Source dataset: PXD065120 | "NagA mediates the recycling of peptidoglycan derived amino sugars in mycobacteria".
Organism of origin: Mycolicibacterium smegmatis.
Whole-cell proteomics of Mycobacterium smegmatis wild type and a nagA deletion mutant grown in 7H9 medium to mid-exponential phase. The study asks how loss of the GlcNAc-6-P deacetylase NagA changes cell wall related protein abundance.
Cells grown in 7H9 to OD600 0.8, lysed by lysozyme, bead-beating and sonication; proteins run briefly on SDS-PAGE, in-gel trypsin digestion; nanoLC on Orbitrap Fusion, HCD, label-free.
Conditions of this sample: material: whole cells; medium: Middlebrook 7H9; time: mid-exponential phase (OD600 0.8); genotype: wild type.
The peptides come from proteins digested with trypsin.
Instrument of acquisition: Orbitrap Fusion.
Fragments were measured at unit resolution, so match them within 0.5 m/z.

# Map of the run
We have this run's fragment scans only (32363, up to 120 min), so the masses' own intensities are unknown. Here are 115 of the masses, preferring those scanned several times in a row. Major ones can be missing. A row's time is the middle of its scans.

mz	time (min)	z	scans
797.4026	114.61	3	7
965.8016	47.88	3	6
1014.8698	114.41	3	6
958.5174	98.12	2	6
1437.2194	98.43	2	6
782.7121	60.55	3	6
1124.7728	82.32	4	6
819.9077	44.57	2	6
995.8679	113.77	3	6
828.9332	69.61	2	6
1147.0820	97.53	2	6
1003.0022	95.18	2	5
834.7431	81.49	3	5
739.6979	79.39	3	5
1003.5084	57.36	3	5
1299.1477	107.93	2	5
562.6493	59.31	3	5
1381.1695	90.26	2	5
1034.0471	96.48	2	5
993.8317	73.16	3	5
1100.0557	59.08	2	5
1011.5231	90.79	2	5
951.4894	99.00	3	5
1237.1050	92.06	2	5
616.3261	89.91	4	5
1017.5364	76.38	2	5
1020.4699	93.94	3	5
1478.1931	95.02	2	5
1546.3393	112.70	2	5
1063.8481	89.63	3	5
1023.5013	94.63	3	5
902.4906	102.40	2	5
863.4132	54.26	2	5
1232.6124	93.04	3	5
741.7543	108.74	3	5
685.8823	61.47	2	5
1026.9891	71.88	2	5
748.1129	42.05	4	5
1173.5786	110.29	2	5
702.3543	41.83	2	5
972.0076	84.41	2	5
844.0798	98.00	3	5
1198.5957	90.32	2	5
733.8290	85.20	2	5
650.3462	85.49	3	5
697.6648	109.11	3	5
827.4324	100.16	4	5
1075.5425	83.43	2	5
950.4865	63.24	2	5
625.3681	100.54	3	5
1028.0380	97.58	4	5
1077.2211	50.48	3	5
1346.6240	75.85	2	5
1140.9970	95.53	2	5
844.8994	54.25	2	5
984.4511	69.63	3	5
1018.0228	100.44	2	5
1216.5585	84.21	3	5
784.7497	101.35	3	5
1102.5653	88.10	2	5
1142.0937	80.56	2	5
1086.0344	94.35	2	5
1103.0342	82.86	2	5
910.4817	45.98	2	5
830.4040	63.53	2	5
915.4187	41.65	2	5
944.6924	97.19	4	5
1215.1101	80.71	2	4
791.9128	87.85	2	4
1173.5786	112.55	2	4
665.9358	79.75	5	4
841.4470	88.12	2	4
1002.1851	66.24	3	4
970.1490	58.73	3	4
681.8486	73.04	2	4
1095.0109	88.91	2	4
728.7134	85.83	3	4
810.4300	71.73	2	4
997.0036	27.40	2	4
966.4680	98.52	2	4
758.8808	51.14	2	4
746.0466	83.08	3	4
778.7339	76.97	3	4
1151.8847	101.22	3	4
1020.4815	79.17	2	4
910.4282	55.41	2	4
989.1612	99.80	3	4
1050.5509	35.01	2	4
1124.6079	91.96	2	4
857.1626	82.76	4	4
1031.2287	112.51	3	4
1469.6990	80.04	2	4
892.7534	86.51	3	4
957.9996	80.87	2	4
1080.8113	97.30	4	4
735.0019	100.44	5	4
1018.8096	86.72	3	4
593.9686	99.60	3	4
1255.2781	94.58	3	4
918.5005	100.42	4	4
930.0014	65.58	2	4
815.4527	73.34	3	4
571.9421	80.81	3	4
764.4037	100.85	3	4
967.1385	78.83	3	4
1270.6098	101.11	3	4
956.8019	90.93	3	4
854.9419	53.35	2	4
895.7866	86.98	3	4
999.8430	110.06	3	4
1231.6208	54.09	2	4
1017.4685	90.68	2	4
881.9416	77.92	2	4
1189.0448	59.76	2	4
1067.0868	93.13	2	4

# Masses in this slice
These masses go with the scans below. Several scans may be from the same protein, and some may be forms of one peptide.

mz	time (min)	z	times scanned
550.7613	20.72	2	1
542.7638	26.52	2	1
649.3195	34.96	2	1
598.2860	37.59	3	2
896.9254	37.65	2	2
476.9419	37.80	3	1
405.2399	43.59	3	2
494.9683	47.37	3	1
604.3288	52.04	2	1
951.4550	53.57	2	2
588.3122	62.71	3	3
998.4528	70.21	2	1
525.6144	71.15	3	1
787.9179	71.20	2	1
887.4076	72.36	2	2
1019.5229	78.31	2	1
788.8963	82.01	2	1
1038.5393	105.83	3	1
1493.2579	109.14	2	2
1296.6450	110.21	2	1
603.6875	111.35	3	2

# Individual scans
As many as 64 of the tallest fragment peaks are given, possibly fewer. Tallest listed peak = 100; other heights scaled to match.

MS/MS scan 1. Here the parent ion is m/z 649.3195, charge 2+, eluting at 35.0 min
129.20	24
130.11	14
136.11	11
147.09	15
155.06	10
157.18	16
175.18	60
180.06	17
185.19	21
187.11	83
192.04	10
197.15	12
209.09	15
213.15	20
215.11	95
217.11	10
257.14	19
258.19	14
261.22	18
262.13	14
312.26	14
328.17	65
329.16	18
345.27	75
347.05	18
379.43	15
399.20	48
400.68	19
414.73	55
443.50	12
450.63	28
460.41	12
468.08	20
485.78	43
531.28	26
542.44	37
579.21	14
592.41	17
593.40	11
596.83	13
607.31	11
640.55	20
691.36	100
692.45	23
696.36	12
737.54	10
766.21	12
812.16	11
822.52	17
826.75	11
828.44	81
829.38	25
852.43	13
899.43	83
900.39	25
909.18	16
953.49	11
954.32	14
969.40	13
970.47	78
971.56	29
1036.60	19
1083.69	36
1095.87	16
Rank 1: DVLAAHC(cam)ADLGR (prob. 0.99)
Protein: Luciferase-like protein (MSMEI_6285, I7GFT1)
Matched peaks:
ion	m/z
y1-H2O	157.18
y1	175.18
a2	187.11
b2-H2O	197.15
b2	215.11
b3	328.17
y3	345.27
b4	399.20
y7²⁺	414.73
y4	460.41
y9²⁺	485.78
y5	531.28
y10²⁺	542.44
b6	607.31
precursor-H2O²⁺	640.55
y6	691.36
y6 M+1	692.45
y7	828.44
y7 M+1	829.38
y8	899.43
y8 M+1	900.39
b9 or y9-NH3	953.49
y9	970.47
y9 M+1	971.56
y10	1083.69

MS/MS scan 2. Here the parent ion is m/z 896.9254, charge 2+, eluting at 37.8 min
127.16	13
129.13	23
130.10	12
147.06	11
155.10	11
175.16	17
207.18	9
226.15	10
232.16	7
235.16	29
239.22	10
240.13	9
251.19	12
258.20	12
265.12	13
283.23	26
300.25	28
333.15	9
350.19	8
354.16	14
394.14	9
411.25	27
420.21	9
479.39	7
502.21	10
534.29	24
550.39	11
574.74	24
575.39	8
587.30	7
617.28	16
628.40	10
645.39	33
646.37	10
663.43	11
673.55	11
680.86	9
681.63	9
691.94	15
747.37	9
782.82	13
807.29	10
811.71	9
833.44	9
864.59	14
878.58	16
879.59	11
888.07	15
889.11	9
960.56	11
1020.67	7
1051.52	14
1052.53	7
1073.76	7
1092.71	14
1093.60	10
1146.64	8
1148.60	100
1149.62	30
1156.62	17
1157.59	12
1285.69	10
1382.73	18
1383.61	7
Rank 1: GPQQPHPPFC(cam)IGGSGEK (prob. 0.99)
Protein: Luciferase-like protein (MSMEI_6285, I7GFT1)
Matched peaks:
ion	m/z
a2	127.16
y1-H2O	129.13
y1	147.06
b2	155.10
y2-H2O	258.20
b3-H2O	265.12
b3	283.23
y3	333.15
b4-NH3	394.14
b4	411.25
y4	420.21
y6	534.29
y11²⁺	574.74
a6	617.28
b6-NH3	628.40
b6	645.39
b6 M+1	646.37
y13²⁺	691.94
y8	807.29
precursor-H2O²⁺	888.07
y10	1051.52
y10 M+1	1052.53
b10	1146.64
y11	1148.60
y11 M+1	1149.62
y12	1285.69
y13	1382.73
y13 M+1	1383.61

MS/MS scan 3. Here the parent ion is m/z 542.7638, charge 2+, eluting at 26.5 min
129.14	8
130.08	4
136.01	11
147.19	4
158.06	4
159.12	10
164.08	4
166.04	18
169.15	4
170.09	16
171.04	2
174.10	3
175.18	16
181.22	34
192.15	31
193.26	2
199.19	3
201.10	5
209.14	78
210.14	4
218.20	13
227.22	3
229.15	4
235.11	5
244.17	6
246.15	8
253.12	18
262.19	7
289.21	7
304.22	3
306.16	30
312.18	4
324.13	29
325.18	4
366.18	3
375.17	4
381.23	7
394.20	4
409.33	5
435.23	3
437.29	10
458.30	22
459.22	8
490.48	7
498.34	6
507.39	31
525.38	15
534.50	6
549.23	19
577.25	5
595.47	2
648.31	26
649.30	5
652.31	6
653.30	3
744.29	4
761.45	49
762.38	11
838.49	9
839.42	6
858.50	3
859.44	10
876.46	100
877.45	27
Rank 1: AHDLVNEMR (prob. 0.99)
Protein: Aminotransferase class III (MSMEI_0766, I7G2D5)
Matched peaks:
ion	m/z
y1-NH3	158.06
y1	175.18
a2	181.22
b2	209.14
y2-NH3	289.21
y2	306.16
b3	324.13
y3	435.23
b4	437.29
y8²⁺	507.39
y4	549.23
y5	648.31
y5 M+1	649.30
y6	761.45
y7-H2O	858.50
y7-NH3	859.44
y7	876.46
y7 M+1	877.45

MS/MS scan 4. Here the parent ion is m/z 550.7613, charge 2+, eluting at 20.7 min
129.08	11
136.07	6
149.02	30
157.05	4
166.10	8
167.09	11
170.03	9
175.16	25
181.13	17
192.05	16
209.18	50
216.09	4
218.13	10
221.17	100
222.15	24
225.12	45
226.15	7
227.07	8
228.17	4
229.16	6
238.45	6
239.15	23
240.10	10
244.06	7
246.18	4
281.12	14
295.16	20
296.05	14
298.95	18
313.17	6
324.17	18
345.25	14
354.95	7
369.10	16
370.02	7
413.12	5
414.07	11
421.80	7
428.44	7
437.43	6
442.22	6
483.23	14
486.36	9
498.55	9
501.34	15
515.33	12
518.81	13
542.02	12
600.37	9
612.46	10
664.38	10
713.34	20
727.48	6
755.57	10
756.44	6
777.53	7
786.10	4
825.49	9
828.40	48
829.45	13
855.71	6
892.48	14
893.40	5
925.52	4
Relative to scan 3, the neutral mass is about 16.00 Da heavier. Recurring here: that scan's b2, b3, b4 and y1. Shifted by that mass, divided by the ion's charge: scan 3's y5 to 664.38, y6 to 777.53, y7 to 892.48, y8²⁺ to 515.33.
Rank 1: AHDLVNEM(ox)R (prob. 0.99)
Protein: Aminotransferase class III (MSMEI_0766, I7G2D5)
Matched peaks:
ion	m/z
y1-H2O	157.05
y1	175.16
a2	181.13
b2	209.18
b3	324.17
b4	437.43
y8²⁺	515.33
precursor-H2O²⁺	542.02
y5	664.38
y6	777.53
y7	892.48
y7 M+1	893.40

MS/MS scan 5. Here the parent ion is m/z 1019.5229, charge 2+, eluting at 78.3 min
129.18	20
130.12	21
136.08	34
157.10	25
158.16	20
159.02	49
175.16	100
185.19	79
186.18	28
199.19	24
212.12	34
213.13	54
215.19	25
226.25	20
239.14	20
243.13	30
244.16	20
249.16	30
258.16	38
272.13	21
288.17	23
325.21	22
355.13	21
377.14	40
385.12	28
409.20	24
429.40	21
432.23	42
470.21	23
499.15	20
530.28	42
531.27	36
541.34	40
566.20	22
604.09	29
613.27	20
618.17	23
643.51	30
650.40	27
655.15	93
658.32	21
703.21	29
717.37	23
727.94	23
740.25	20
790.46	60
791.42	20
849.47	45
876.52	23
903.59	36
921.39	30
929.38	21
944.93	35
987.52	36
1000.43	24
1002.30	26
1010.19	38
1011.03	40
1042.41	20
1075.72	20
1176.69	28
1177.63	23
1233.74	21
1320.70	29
Rank 1: M(ox)TGALNNSGTTAIFINQLR (prob. 0.99)
Protein: Protein RecA (recA, Q59560)
Matched peaks:
ion	m/z
y1-H2O	157.10
y1	175.16
b2	249.16
b3-H2O or y2	288.17
b4	377.14
y4	530.28
y5	643.51
y6	790.46
y6 M+1	791.42
y7	903.59
precursor-H2O²⁺	1010.19
y9	1075.72
y10	1176.69
y10 M+1	1177.63
y11	1233.74
y12	1320.70

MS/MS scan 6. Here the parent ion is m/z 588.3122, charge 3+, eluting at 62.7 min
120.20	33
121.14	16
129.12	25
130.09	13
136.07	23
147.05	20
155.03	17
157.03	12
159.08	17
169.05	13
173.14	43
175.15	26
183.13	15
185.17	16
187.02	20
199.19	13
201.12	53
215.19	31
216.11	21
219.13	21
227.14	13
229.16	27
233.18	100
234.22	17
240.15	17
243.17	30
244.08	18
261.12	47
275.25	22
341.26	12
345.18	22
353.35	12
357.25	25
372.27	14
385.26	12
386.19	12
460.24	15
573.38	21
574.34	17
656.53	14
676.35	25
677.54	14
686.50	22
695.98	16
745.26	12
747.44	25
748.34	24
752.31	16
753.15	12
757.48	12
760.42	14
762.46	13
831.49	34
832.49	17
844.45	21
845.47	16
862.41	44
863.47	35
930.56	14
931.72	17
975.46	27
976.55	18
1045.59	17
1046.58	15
Rank 1: FLLENTDVANEIEKK (prob. 0.99)
Protein: Protein RecA (recA, Q59560)
Matched peaks:
ion	m/z
imm F	120.20
y1	147.05
a2	233.18
b2-H2O	243.17
b2	261.12
y2	275.25
y3-H2O	386.19
b13²⁺	745.26
y13²⁺	752.31
y6	760.42
y7	831.49
y7 M+1	832.49
y8	930.56
y9	1045.59

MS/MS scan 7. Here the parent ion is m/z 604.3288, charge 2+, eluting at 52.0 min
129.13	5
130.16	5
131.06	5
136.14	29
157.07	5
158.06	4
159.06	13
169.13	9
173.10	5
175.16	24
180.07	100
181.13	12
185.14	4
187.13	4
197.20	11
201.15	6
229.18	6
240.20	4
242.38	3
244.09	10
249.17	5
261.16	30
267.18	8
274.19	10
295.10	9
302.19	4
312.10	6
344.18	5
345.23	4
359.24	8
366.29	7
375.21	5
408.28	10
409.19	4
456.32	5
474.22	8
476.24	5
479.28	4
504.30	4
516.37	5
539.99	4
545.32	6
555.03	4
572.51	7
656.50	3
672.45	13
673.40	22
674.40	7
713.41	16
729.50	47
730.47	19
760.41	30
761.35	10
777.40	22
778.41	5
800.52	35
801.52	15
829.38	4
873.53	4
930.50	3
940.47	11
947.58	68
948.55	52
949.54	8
Rank 1: IM(ox)FAGPVTTVR (prob. 0.99)
Protein: Putative 4-hydroxy-4-methyl-2-oxoglutarate aldolase (rraA, A0R664)
Matched peaks:
ion	m/z
y1-H2O	157.07
y1	175.16
b2	261.16
y2	274.19
y3	375.21
b3	408.28
b3 M+1	409.19
y4	476.24
b4	479.28
y6	672.45
y7	729.50
y7 M+1	730.47
y8	800.52
y8 M+1	801.52
y9-NH3	930.50
y9	947.58
y9 M+1	948.55

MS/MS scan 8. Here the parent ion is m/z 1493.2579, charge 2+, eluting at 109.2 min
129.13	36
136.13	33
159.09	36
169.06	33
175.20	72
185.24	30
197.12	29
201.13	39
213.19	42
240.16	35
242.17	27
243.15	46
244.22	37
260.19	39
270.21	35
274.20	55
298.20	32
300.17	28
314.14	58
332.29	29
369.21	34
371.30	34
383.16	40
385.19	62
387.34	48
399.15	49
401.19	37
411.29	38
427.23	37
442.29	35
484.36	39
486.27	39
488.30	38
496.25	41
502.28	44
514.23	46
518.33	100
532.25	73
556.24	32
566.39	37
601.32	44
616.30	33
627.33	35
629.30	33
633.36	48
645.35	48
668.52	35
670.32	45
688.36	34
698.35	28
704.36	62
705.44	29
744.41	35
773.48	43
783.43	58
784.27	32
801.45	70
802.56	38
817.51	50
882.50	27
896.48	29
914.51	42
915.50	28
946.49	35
Rank 1: LGVDTDSLLVSQPDTGEQALEIADMLVR (prob. 0.99)
Protein: Protein RecA (recA, Q59560)
Matched peaks:
ion	m/z
y1	175.20
a3	242.17
b3	270.21
y2	274.20
b4	385.19
y3	387.34
b5	486.27
y4	518.33
b6	601.32
y5	633.36
b7-H2O	670.32
b7	688.36
y6	704.36
y6 M+1	705.44
b8-H2O	783.43
b8-H2O M+1	784.27
b8	801.45
b8 M+1	802.56
y7	817.51
b9-H2O	896.48
b9	914.51
b9 M+1	915.50
y8	946.49

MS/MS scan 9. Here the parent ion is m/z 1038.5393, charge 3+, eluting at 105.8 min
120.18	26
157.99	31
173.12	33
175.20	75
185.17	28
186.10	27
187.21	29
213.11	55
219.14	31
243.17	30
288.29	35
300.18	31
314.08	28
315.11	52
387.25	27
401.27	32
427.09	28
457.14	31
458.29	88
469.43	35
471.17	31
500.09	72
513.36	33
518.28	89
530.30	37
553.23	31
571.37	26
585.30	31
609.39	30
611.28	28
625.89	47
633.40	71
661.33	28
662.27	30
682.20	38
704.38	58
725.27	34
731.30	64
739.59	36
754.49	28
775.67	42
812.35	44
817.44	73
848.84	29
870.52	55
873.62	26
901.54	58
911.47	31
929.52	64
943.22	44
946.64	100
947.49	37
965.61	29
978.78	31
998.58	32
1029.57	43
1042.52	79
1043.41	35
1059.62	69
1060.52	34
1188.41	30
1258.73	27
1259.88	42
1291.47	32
Against scan 8, the neutral mass is about 128.09 Da heavier. The peaks in common include that scan's y1, y3, y4, y5, y6, y7 and y8. Moved by the same mass: that scan's b4 to 513.36 (b5 here), b8 to 929.52 (b9 here), b9 to 1042.52 (b10 here).
Rank 1: KLGVDTDSLLVSQPDTGEQALEIADMLVR (prob. 0.99)
Protein: Protein RecA (recA, Q59560)
Matched peaks:
ion	m/z
y1	175.20
y3	387.25
b5	513.36
y4	518.28
b11²⁺	571.37
y5	633.40
y6	704.38
y7	817.44
b9-H2O	911.47
b9	929.52
y8	946.64
y8 M+1	947.49
b10	1042.52
b10 M+1	1043.41
y9	1059.62
y9 M+1	1060.52
y11	1258.73

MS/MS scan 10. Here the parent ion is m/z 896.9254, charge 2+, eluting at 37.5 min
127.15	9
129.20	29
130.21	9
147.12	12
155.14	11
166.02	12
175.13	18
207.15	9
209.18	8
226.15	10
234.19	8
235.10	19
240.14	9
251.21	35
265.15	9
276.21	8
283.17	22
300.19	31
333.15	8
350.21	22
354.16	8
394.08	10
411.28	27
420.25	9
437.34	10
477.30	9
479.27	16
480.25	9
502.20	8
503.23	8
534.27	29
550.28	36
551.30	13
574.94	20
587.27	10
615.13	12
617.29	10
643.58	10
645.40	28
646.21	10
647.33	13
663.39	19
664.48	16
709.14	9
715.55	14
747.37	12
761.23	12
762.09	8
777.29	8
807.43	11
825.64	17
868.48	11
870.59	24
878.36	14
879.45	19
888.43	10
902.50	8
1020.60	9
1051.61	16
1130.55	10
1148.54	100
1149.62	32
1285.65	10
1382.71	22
The same precursor as scan 2 and at about the same time. Recurring here: that scan's y4, y6, y8, y10, y11, y11²⁺, y12 and y13.
Rank 1: GPQQPHPPFC(cam)IGGSGEK (prob. 0.99)
Protein: Luciferase-like protein (MSMEI_6285, I7GFT1)
Matched peaks:
ion	m/z
a2	127.15
y1-H2O	129.20
y1	147.12
b2	155.14
b3-H2O	265.15
y2	276.21
b3	283.17
y3	333.15
b4	411.28
y4	420.25
y5	477.30
y6	534.27
y11²⁺	574.94
a6	617.29
y12²⁺	643.58
b6	645.40
b6 M+1	646.21
y7	647.33
y8	807.43
y16²⁺	868.48
y10	1051.61
y11-H2O	1130.55
y11	1148.54
y11 M+1	1149.62
y12	1285.65
y13	1382.71

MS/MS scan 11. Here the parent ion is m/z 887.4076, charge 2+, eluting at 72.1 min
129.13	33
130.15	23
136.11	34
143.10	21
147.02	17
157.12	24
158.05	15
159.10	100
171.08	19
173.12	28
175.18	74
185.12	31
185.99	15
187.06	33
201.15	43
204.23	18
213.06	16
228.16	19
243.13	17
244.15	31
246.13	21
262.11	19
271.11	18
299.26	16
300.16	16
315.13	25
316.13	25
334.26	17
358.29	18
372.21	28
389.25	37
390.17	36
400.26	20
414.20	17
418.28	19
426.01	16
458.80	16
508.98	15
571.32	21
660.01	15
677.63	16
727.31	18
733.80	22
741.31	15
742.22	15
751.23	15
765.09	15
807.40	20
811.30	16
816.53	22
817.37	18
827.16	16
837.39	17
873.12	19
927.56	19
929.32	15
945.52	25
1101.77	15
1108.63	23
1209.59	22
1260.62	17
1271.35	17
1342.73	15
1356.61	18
Rank 1: SGSWFTYEGEQLGQGK (prob. 0.99)
Protein: Protein RecA (recA, Q59560)
Matched peaks:
ion	m/z
y1-H2O	129.13
imm Y	136.11
y1	147.02
imm W	159.10
y2	204.23
y4-NH3	372.21
y4	389.25
b4-H2O	400.26
b4	418.28
b7-H2O	811.30
y8	816.53
y9	945.52
y10	1108.63
y11	1209.59
y12	1356.61

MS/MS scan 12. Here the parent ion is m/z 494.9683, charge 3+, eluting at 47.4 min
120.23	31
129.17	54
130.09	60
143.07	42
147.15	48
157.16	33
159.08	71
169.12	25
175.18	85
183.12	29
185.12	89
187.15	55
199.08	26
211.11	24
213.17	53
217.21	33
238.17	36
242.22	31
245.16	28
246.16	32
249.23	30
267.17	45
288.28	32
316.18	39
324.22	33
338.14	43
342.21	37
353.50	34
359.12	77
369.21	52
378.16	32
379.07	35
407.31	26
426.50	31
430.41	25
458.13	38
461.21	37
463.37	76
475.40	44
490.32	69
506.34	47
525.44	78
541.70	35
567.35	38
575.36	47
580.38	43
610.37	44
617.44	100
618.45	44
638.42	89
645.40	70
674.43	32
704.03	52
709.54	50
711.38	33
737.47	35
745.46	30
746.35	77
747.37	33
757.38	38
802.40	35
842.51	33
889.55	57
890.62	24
Rank 1: LRVGVLVTGIHYR (prob. 0.99)
Protein: Luciferase-like protein (MSMEI_6285, I7GFT1)
Matched peaks:
ion	m/z
y1	175.18
a2	242.22
y2	338.14
b3 or b7²⁺	369.21
y3	475.40
b5	525.44
b6	638.42
y5	645.40
b7	737.47
y6	746.35
y6 M+1	747.37

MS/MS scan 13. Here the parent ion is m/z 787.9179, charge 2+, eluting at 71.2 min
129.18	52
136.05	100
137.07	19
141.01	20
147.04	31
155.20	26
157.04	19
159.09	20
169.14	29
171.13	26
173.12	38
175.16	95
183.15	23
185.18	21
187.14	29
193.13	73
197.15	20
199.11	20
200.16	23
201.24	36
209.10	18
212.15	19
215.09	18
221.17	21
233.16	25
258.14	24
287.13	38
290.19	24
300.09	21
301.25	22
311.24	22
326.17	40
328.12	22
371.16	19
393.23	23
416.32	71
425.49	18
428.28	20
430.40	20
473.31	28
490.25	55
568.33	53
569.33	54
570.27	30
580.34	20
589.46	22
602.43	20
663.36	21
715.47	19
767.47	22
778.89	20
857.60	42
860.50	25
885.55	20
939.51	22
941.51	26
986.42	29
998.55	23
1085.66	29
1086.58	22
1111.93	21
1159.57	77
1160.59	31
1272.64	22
Rank 1: FRADVEAAIADLQR (prob. 0.99)
Protein: Aminotransferase class III (MSMEI_0766, I7G2D5)
Matched peaks:
ion	m/z
y1	175.16
b2-NH3	287.13
y3	416.32
b4-NH3	473.31
b4	490.25
b11²⁺	580.34
b5	589.46
y5	602.43
y6	715.47
precursor-H2O²⁺	778.89
y8	857.60
b8	860.50
y9	986.42
y10	1085.66
y10 M+1	1086.58
b11	1159.57
b11 M+1	1160.59
b12	1272.64

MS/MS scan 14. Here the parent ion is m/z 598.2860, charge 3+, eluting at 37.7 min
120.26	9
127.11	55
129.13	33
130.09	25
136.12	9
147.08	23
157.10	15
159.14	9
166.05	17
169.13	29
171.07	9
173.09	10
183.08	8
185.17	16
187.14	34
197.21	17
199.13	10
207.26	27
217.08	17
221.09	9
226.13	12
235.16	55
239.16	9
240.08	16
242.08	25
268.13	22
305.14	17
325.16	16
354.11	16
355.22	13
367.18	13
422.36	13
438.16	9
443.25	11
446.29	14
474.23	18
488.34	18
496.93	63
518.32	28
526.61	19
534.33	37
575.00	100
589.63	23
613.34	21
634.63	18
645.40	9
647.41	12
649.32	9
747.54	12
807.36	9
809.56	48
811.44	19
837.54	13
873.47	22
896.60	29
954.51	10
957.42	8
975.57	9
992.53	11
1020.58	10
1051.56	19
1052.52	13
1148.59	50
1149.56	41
The same neutral mass as scan 2, in a different charge state and at about the same time. The peaks in common include that scan's b6, y1, y6, y8, y10, y11 and y11²⁺.
Rank 1: GPQQPHPPFC(cam)IGGSGEK (prob. 0.99)
Protein: Luciferase-like protein (MSMEI_6285, I7GFT1)
Matched peaks:
ion	m/z
imm F	120.26
a2	127.11
y1-H2O	129.13
y1	147.08
y5²⁺	239.16
y10²⁺	526.61
y6	534.33
y11²⁺	575.00
b6	645.40
y7	647.41
y8	807.36
y9	954.51
y10	1051.56
y10 M+1	1052.52
y11	1148.59
y11 M+1	1149.56

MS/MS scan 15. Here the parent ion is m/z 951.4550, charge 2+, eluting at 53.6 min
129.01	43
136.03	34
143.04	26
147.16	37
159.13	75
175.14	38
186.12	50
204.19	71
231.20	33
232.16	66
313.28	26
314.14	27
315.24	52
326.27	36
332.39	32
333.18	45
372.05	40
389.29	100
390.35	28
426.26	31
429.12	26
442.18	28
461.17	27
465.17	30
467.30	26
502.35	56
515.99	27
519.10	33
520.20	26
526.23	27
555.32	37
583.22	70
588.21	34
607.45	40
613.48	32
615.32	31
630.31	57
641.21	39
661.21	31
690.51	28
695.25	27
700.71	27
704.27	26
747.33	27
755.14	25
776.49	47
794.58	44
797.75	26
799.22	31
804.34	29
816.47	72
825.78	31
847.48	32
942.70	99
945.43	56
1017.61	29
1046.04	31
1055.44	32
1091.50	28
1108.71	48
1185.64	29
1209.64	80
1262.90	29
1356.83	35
Compared with scan 11, the neutral mass is about 128.09 Da heavier. The peaks in common include scan 11's y1, y2, y4, y8, y9, y10, y11 and y12.
Rank 1: KSGSWFTYEGEQLGQGK (prob. 0.99)
Protein: Protein RecA (recA, Q59560)
Matched peaks:
ion	m/z
imm Y	136.03
y1	147.16
imm W	159.13
y2	204.19
y3-H2O	314.14
y3	332.39
y4	389.29
y4 M+1	390.35
y5	502.35
y6	630.31
b7-H2O	776.49
y8	816.47
precursor-H2O²⁺	942.70
y9	945.43
y10-NH3	1091.50
y10	1108.71
y11	1209.64
y12	1356.83

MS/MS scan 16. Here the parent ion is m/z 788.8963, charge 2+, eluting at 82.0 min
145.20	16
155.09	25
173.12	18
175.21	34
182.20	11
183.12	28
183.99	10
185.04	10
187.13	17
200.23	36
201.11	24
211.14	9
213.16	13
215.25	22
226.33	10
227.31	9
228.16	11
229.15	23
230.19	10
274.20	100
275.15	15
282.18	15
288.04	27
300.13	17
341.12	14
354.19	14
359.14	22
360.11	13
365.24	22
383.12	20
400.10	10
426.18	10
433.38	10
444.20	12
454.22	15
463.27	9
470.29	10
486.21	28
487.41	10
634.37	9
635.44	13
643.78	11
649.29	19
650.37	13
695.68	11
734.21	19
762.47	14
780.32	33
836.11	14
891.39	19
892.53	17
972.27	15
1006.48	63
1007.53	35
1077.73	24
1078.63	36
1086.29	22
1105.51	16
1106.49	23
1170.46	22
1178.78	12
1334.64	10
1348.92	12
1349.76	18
Rank 1: ATADLVDEIYPDVR (prob. 0.99)
Protein: Putative 4-hydroxy-4-methyl-2-oxoglutarate aldolase (rraA, A0R664)
Matched peaks:
ion	m/z
a2	145.20
b2-H2O	155.09
b2	173.12
y1	175.21
y2	274.20
b4-H2O	341.12
b4	359.14
a5	444.20
b5-H2O	454.22
y4	486.21
y4 M+1	487.41
y5	649.29
y6	762.47
precursor-H2O²⁺	780.32
y7	891.39
y8	1006.48
y8 M+1	1007.53
y9	1105.51
b11-H2O	1170.46

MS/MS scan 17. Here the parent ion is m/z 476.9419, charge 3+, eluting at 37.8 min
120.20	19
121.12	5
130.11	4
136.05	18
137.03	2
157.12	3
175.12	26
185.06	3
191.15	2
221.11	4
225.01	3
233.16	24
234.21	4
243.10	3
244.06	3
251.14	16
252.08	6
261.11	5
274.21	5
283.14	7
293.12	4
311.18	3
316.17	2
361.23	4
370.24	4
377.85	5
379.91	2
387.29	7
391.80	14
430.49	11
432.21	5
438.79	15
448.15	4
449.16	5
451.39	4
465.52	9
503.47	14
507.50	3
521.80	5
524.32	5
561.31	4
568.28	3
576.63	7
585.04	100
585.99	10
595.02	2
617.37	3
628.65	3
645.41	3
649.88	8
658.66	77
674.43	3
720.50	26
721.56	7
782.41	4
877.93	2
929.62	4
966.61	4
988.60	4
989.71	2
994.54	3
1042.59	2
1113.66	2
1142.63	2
Rank 1: LFYERPVHLVR (prob. 0.99)
Protein: Aminotransferase class III (MSMEI_0766, I7G2D5)
Matched peaks:
ion	m/z
imm F	120.20
imm Y	136.05
y1-H2O	157.12
y1	175.12
a2	233.16
b2	261.11
y2	274.21
y3-NH3	370.24
y3	387.29
y7-NH3²⁺	430.49
y7²⁺	438.79
y8²⁺	503.47
b8²⁺	521.80
y4	524.32
y9²⁺	585.04
y10²⁺	658.66
y6	720.50
y6 M+1	721.56
y8-NH3	988.60
y8-NH3 M+1	989.71
b8	1042.59

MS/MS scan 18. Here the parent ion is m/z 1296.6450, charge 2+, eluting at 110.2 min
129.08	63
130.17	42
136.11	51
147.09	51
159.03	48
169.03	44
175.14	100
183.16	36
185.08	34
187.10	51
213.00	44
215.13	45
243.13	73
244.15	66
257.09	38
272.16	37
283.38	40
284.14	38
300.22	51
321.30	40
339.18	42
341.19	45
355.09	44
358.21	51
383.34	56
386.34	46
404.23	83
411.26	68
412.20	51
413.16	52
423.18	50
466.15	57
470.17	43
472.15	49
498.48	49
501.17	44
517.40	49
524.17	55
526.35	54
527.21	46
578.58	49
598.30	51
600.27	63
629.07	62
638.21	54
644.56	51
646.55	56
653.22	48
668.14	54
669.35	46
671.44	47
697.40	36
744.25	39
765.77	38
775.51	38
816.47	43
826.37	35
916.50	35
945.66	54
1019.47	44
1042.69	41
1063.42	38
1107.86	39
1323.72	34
Rank 1: LELGIGAGWNEEESGAYGIELGSIK (prob. 0.90)
Protein: Luciferase-like protein (MSMEI_6285, I7GFT1)
Matched peaks:
ion	m/z
y1-H2O	129.08
imm Y	136.11
y1	147.09
imm W	159.03
a2	215.13
b2	243.13
y4	404.23
b4	413.16
y5	517.40
b5	526.35
y8	816.47
y13	1323.72

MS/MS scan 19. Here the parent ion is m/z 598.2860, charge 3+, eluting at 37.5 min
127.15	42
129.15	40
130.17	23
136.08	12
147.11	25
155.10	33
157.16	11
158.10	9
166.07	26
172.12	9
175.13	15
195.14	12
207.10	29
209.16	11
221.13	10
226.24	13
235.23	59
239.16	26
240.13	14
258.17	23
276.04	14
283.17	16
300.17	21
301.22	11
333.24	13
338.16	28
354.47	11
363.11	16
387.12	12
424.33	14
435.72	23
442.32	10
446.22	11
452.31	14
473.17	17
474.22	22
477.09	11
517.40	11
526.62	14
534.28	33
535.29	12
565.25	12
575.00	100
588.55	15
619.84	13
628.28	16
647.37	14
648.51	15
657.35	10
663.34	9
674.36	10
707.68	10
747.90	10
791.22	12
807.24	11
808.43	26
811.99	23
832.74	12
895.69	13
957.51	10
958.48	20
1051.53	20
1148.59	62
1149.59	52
The same precursor as scan 14 and at about the same time. Recurring here: that scan's y1, y5²⁺, y6, y7, y10, y10²⁺, y11 and y11²⁺.
Rank 1: GPQQPHPPFC(cam)IGGSGEK (prob. 0.99)
Protein: Luciferase-like protein (MSMEI_6285, I7GFT1)
Matched peaks:
ion	m/z
a2	127.15
y1-H2O	129.15
y1	147.11
b2	155.10
y5²⁺	239.16
y2-H2O	258.17
y2	276.04
b3	283.17
y3	333.24
y10²⁺	526.62
y6	534.28
y6 M+1	535.29
y11²⁺	575.00
b6-NH3	628.28
y7	647.37
y10	1051.53
y11	1148.59
y11 M+1	1149.59

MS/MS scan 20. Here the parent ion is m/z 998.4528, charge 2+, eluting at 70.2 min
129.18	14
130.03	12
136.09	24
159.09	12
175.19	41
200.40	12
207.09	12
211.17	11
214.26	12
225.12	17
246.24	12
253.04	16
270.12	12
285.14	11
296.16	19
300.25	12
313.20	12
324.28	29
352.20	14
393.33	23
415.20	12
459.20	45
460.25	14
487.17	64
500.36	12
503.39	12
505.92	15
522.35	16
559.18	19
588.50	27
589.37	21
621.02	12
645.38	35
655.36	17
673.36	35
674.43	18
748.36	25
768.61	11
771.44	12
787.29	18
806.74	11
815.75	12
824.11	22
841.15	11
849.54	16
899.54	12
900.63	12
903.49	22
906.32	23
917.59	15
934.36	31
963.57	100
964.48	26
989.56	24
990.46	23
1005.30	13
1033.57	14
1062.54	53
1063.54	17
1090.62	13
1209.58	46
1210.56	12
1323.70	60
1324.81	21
Rank 1: YADHWNFVGGTPEEFAR (prob. 0.99)
Protein: Luciferase-like protein (MSMEI_6285, I7GFT1)
Matched peaks:
ion	m/z
imm W	159.09
y1	175.19
a2	207.09
y2	246.24
y3	393.33
a4	459.20
b4	487.17
y4	522.35
a5	645.38
b5-H2O	655.36
b5	673.36
b5 M+1	674.43
y6	748.36
b6	787.29
y14²⁺	824.11
y7	849.54
y8 or a7	906.32
b7	934.36
y9	963.57
y9 M+1	964.48
precursor-H2O²⁺	989.56
b8	1033.57
y10	1062.54
y10 M+1	1063.54
b9	1090.62
y11	1209.58
y11 M+1	1210.56
y12	1323.70
y12 M+1	1324.81

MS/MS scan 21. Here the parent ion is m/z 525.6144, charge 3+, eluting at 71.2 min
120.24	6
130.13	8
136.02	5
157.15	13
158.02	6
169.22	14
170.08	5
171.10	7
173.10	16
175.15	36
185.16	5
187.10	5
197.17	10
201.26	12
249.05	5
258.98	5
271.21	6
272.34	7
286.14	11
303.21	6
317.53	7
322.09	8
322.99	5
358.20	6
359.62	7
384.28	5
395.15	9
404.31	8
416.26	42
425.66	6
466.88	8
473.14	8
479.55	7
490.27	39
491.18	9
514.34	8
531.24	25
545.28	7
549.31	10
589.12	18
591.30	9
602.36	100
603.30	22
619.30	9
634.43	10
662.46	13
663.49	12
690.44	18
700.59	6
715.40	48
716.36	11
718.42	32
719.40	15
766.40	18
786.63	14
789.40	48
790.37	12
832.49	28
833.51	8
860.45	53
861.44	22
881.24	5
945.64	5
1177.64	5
Same neutral mass as scan 13, in a different charge state and at about the same time. The peaks in common include scan 13's b4, b8, y1, y3, y5 and y6.
Rank 1: FRADVEAAIADLQR (prob. 0.99)
Protein: Aminotransferase class III (MSMEI_0766, I7G2D5)
Matched peaks:
ion	m/z
y1-H2O	157.15
y1	175.15
b2-H2O or y2-NH3	286.14
y2	303.21
b6²⁺	359.62
b7²⁺	395.15
y3	416.26
b4-NH3	473.14
b4	490.27
b4 M+1	491.18
y4	531.24
y5	602.36
y5 M+1	603.30
y6	715.40
y6 M+1	716.36
b6	718.42
b6 M+1	719.40
b7	789.40
b7 M+1	790.37
b8	860.45
b8 M+1	861.44

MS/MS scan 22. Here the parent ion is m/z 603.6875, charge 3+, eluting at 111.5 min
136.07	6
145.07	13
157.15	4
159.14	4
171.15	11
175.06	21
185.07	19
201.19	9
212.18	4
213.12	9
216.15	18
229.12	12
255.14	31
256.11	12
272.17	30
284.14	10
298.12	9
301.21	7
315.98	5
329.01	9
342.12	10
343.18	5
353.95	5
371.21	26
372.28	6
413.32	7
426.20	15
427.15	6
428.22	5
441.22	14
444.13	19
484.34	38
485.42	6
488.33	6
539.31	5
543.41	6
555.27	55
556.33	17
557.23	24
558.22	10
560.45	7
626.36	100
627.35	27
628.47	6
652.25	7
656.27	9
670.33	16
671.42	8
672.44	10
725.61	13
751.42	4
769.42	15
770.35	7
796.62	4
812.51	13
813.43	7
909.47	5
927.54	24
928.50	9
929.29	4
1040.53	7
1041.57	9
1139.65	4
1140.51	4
Rank 1: SGALDIIVIDSVAALVPR (prob. 0.99)
Protein: Protein RecA (recA, Q59560)
Matched peaks:
ion	m/z
b2	145.07
y1-H2O	157.15
y1	175.06
b3	216.15
y2-NH3	255.14
y2	272.17
a4	301.21
b4	329.01
y3	371.21
y3 M+1	372.28
b5-H2O	426.20
b5-H2O M+1	427.15
b5	444.13
y4	484.34
y4 M+1	485.42
b6-H2O	539.31
y5	555.27
y5 M+1	556.33
b6	557.23
b6 M+1	558.22
y6	626.36
y6 M+1	627.35
b7-H2O	652.25
b7	670.33
b7 M+1	671.42
b8-H2O	751.42
b8	769.42
b8 M+1	770.35
y8	812.51
y8 M+1	813.43
y9-H2O	909.47
y9	927.54
y9 M+1	928.50
y10	1040.53
y11	1139.65

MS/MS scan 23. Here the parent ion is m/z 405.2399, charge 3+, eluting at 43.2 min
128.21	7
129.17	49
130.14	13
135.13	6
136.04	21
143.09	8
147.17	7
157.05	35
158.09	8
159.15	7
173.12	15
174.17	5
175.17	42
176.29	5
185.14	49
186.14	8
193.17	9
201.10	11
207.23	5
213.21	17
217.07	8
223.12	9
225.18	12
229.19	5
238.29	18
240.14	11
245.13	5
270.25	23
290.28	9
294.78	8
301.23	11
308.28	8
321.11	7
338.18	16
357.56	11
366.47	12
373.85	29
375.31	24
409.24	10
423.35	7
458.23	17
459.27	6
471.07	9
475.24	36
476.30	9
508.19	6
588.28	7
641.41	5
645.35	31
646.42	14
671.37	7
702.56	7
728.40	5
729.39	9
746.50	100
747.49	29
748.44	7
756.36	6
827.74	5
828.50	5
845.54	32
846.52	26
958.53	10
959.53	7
Compared with scan 12, this peptide measures about 269.19 Da lighter. Recurring here: that scan's y1, y2, y3, y5 and y6.
Rank 1: VGVLVTGIHYR (prob. 0.99)
Protein: Luciferase-like protein (MSMEI_6285, I7GFT1)
Matched peaks:
ion	m/z
a2	129.17
imm Y	136.04
b2	157.05
y1	175.17
b4²⁺	185.14
y4²⁺	294.78
y2-NH3	321.11
y2	338.18
y6²⁺	373.85
y7²⁺	423.35
y3-NH3	458.23
y3-NH3 M+1	459.27
y3	475.24
y3 M+1	476.30
y4	588.28
y5	645.35
y5 M+1	646.42
y6-H2O	728.40
y6-NH3	729.39
y6	746.50
y6 M+1	747.49
y7	845.54
y8	958.53
y8 M+1	959.53

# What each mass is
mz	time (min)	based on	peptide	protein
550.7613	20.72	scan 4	AHDLVNEM(ox)R	Aminotransferase class III (I7G2D5)
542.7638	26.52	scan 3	AHDLVNEMR	Aminotransferase class III (I7G2D5)
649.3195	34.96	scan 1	DVLAAHC(cam)ADLGR	Luciferase-like protein (I7GFT1)
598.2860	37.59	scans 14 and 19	GPQQPHPPFC(cam)IGGSGEK	Luciferase-like protein (I7GFT1)
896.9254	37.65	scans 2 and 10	GPQQPHPPFC(cam)IGGSGEK	Luciferase-like protein (I7GFT1)
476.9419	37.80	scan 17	LFYERPVHLVR	Aminotransferase class III (I7G2D5)
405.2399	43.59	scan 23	VGVLVTGIHYR	Luciferase-like protein (I7GFT1)
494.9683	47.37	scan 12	LRVGVLVTGIHYR	Luciferase-like protein (I7GFT1)
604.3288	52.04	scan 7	IM(ox)FAGPVTTVR	rraA
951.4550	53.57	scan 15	KSGSWFTYEGEQLGQGK	recA
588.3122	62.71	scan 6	FLLENTDVANEIEKK	recA
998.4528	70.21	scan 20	YADHWNFVGGTPEEFAR	Luciferase-like protein (I7GFT1)
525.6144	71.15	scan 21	FRADVEAAIADLQR	Aminotransferase class III (I7G2D5)
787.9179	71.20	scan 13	FRADVEAAIADLQR	Aminotransferase class III (I7G2D5)
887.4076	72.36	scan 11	SGSWFTYEGEQLGQGK	recA
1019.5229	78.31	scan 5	M(ox)TGALNNSGTTAIFINQLR	recA
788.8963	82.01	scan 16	ATADLVDEIYPDVR	rraA
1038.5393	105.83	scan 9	KLGVDTDSLLVSQPDTGEQALEIADMLVR	recA
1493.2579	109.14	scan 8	LGVDTDSLLVSQPDTGEQALEIADMLVR	recA
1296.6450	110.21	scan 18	LELGIGAGWNEEESGAYGIELGSIK	Luciferase-like protein (I7GFT1)
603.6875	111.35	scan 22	SGALDIIVIDSVAALVPR	recA

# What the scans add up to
- Scans 1, 2, 10, 12, 14, 18, 19, 20 and 23: 6 peptides of Luciferase-like protein (MSMEI_6285, I7GFT1). These scans cover residues 96-108, 128-152, 192-208, 217-233 and 236-247 of its 313 residues.
- Scans 3, 4, 13, 17 and 21: 3 peptides of Aminotransferase class III (MSMEI_0766, I7G2D5). These scans cover residues 39-49, 196-209 and 388-396 of its 440 residues.
- Scans 5, 6, 8, 9, 11, 15 and 22: 7 peptides of Protein RecA (recA, Q59560). These scans cover residues 108-154, 180-198, 288-304 and 310-324 of its 349 residues.
- Scans 7 and 16: 2 peptides of Putative 4-hydroxy-4-methyl-2-oxoglutarate aldolase (rraA, A0R664). These scans cover residues 7-20 and 33-43 of its 159 residues.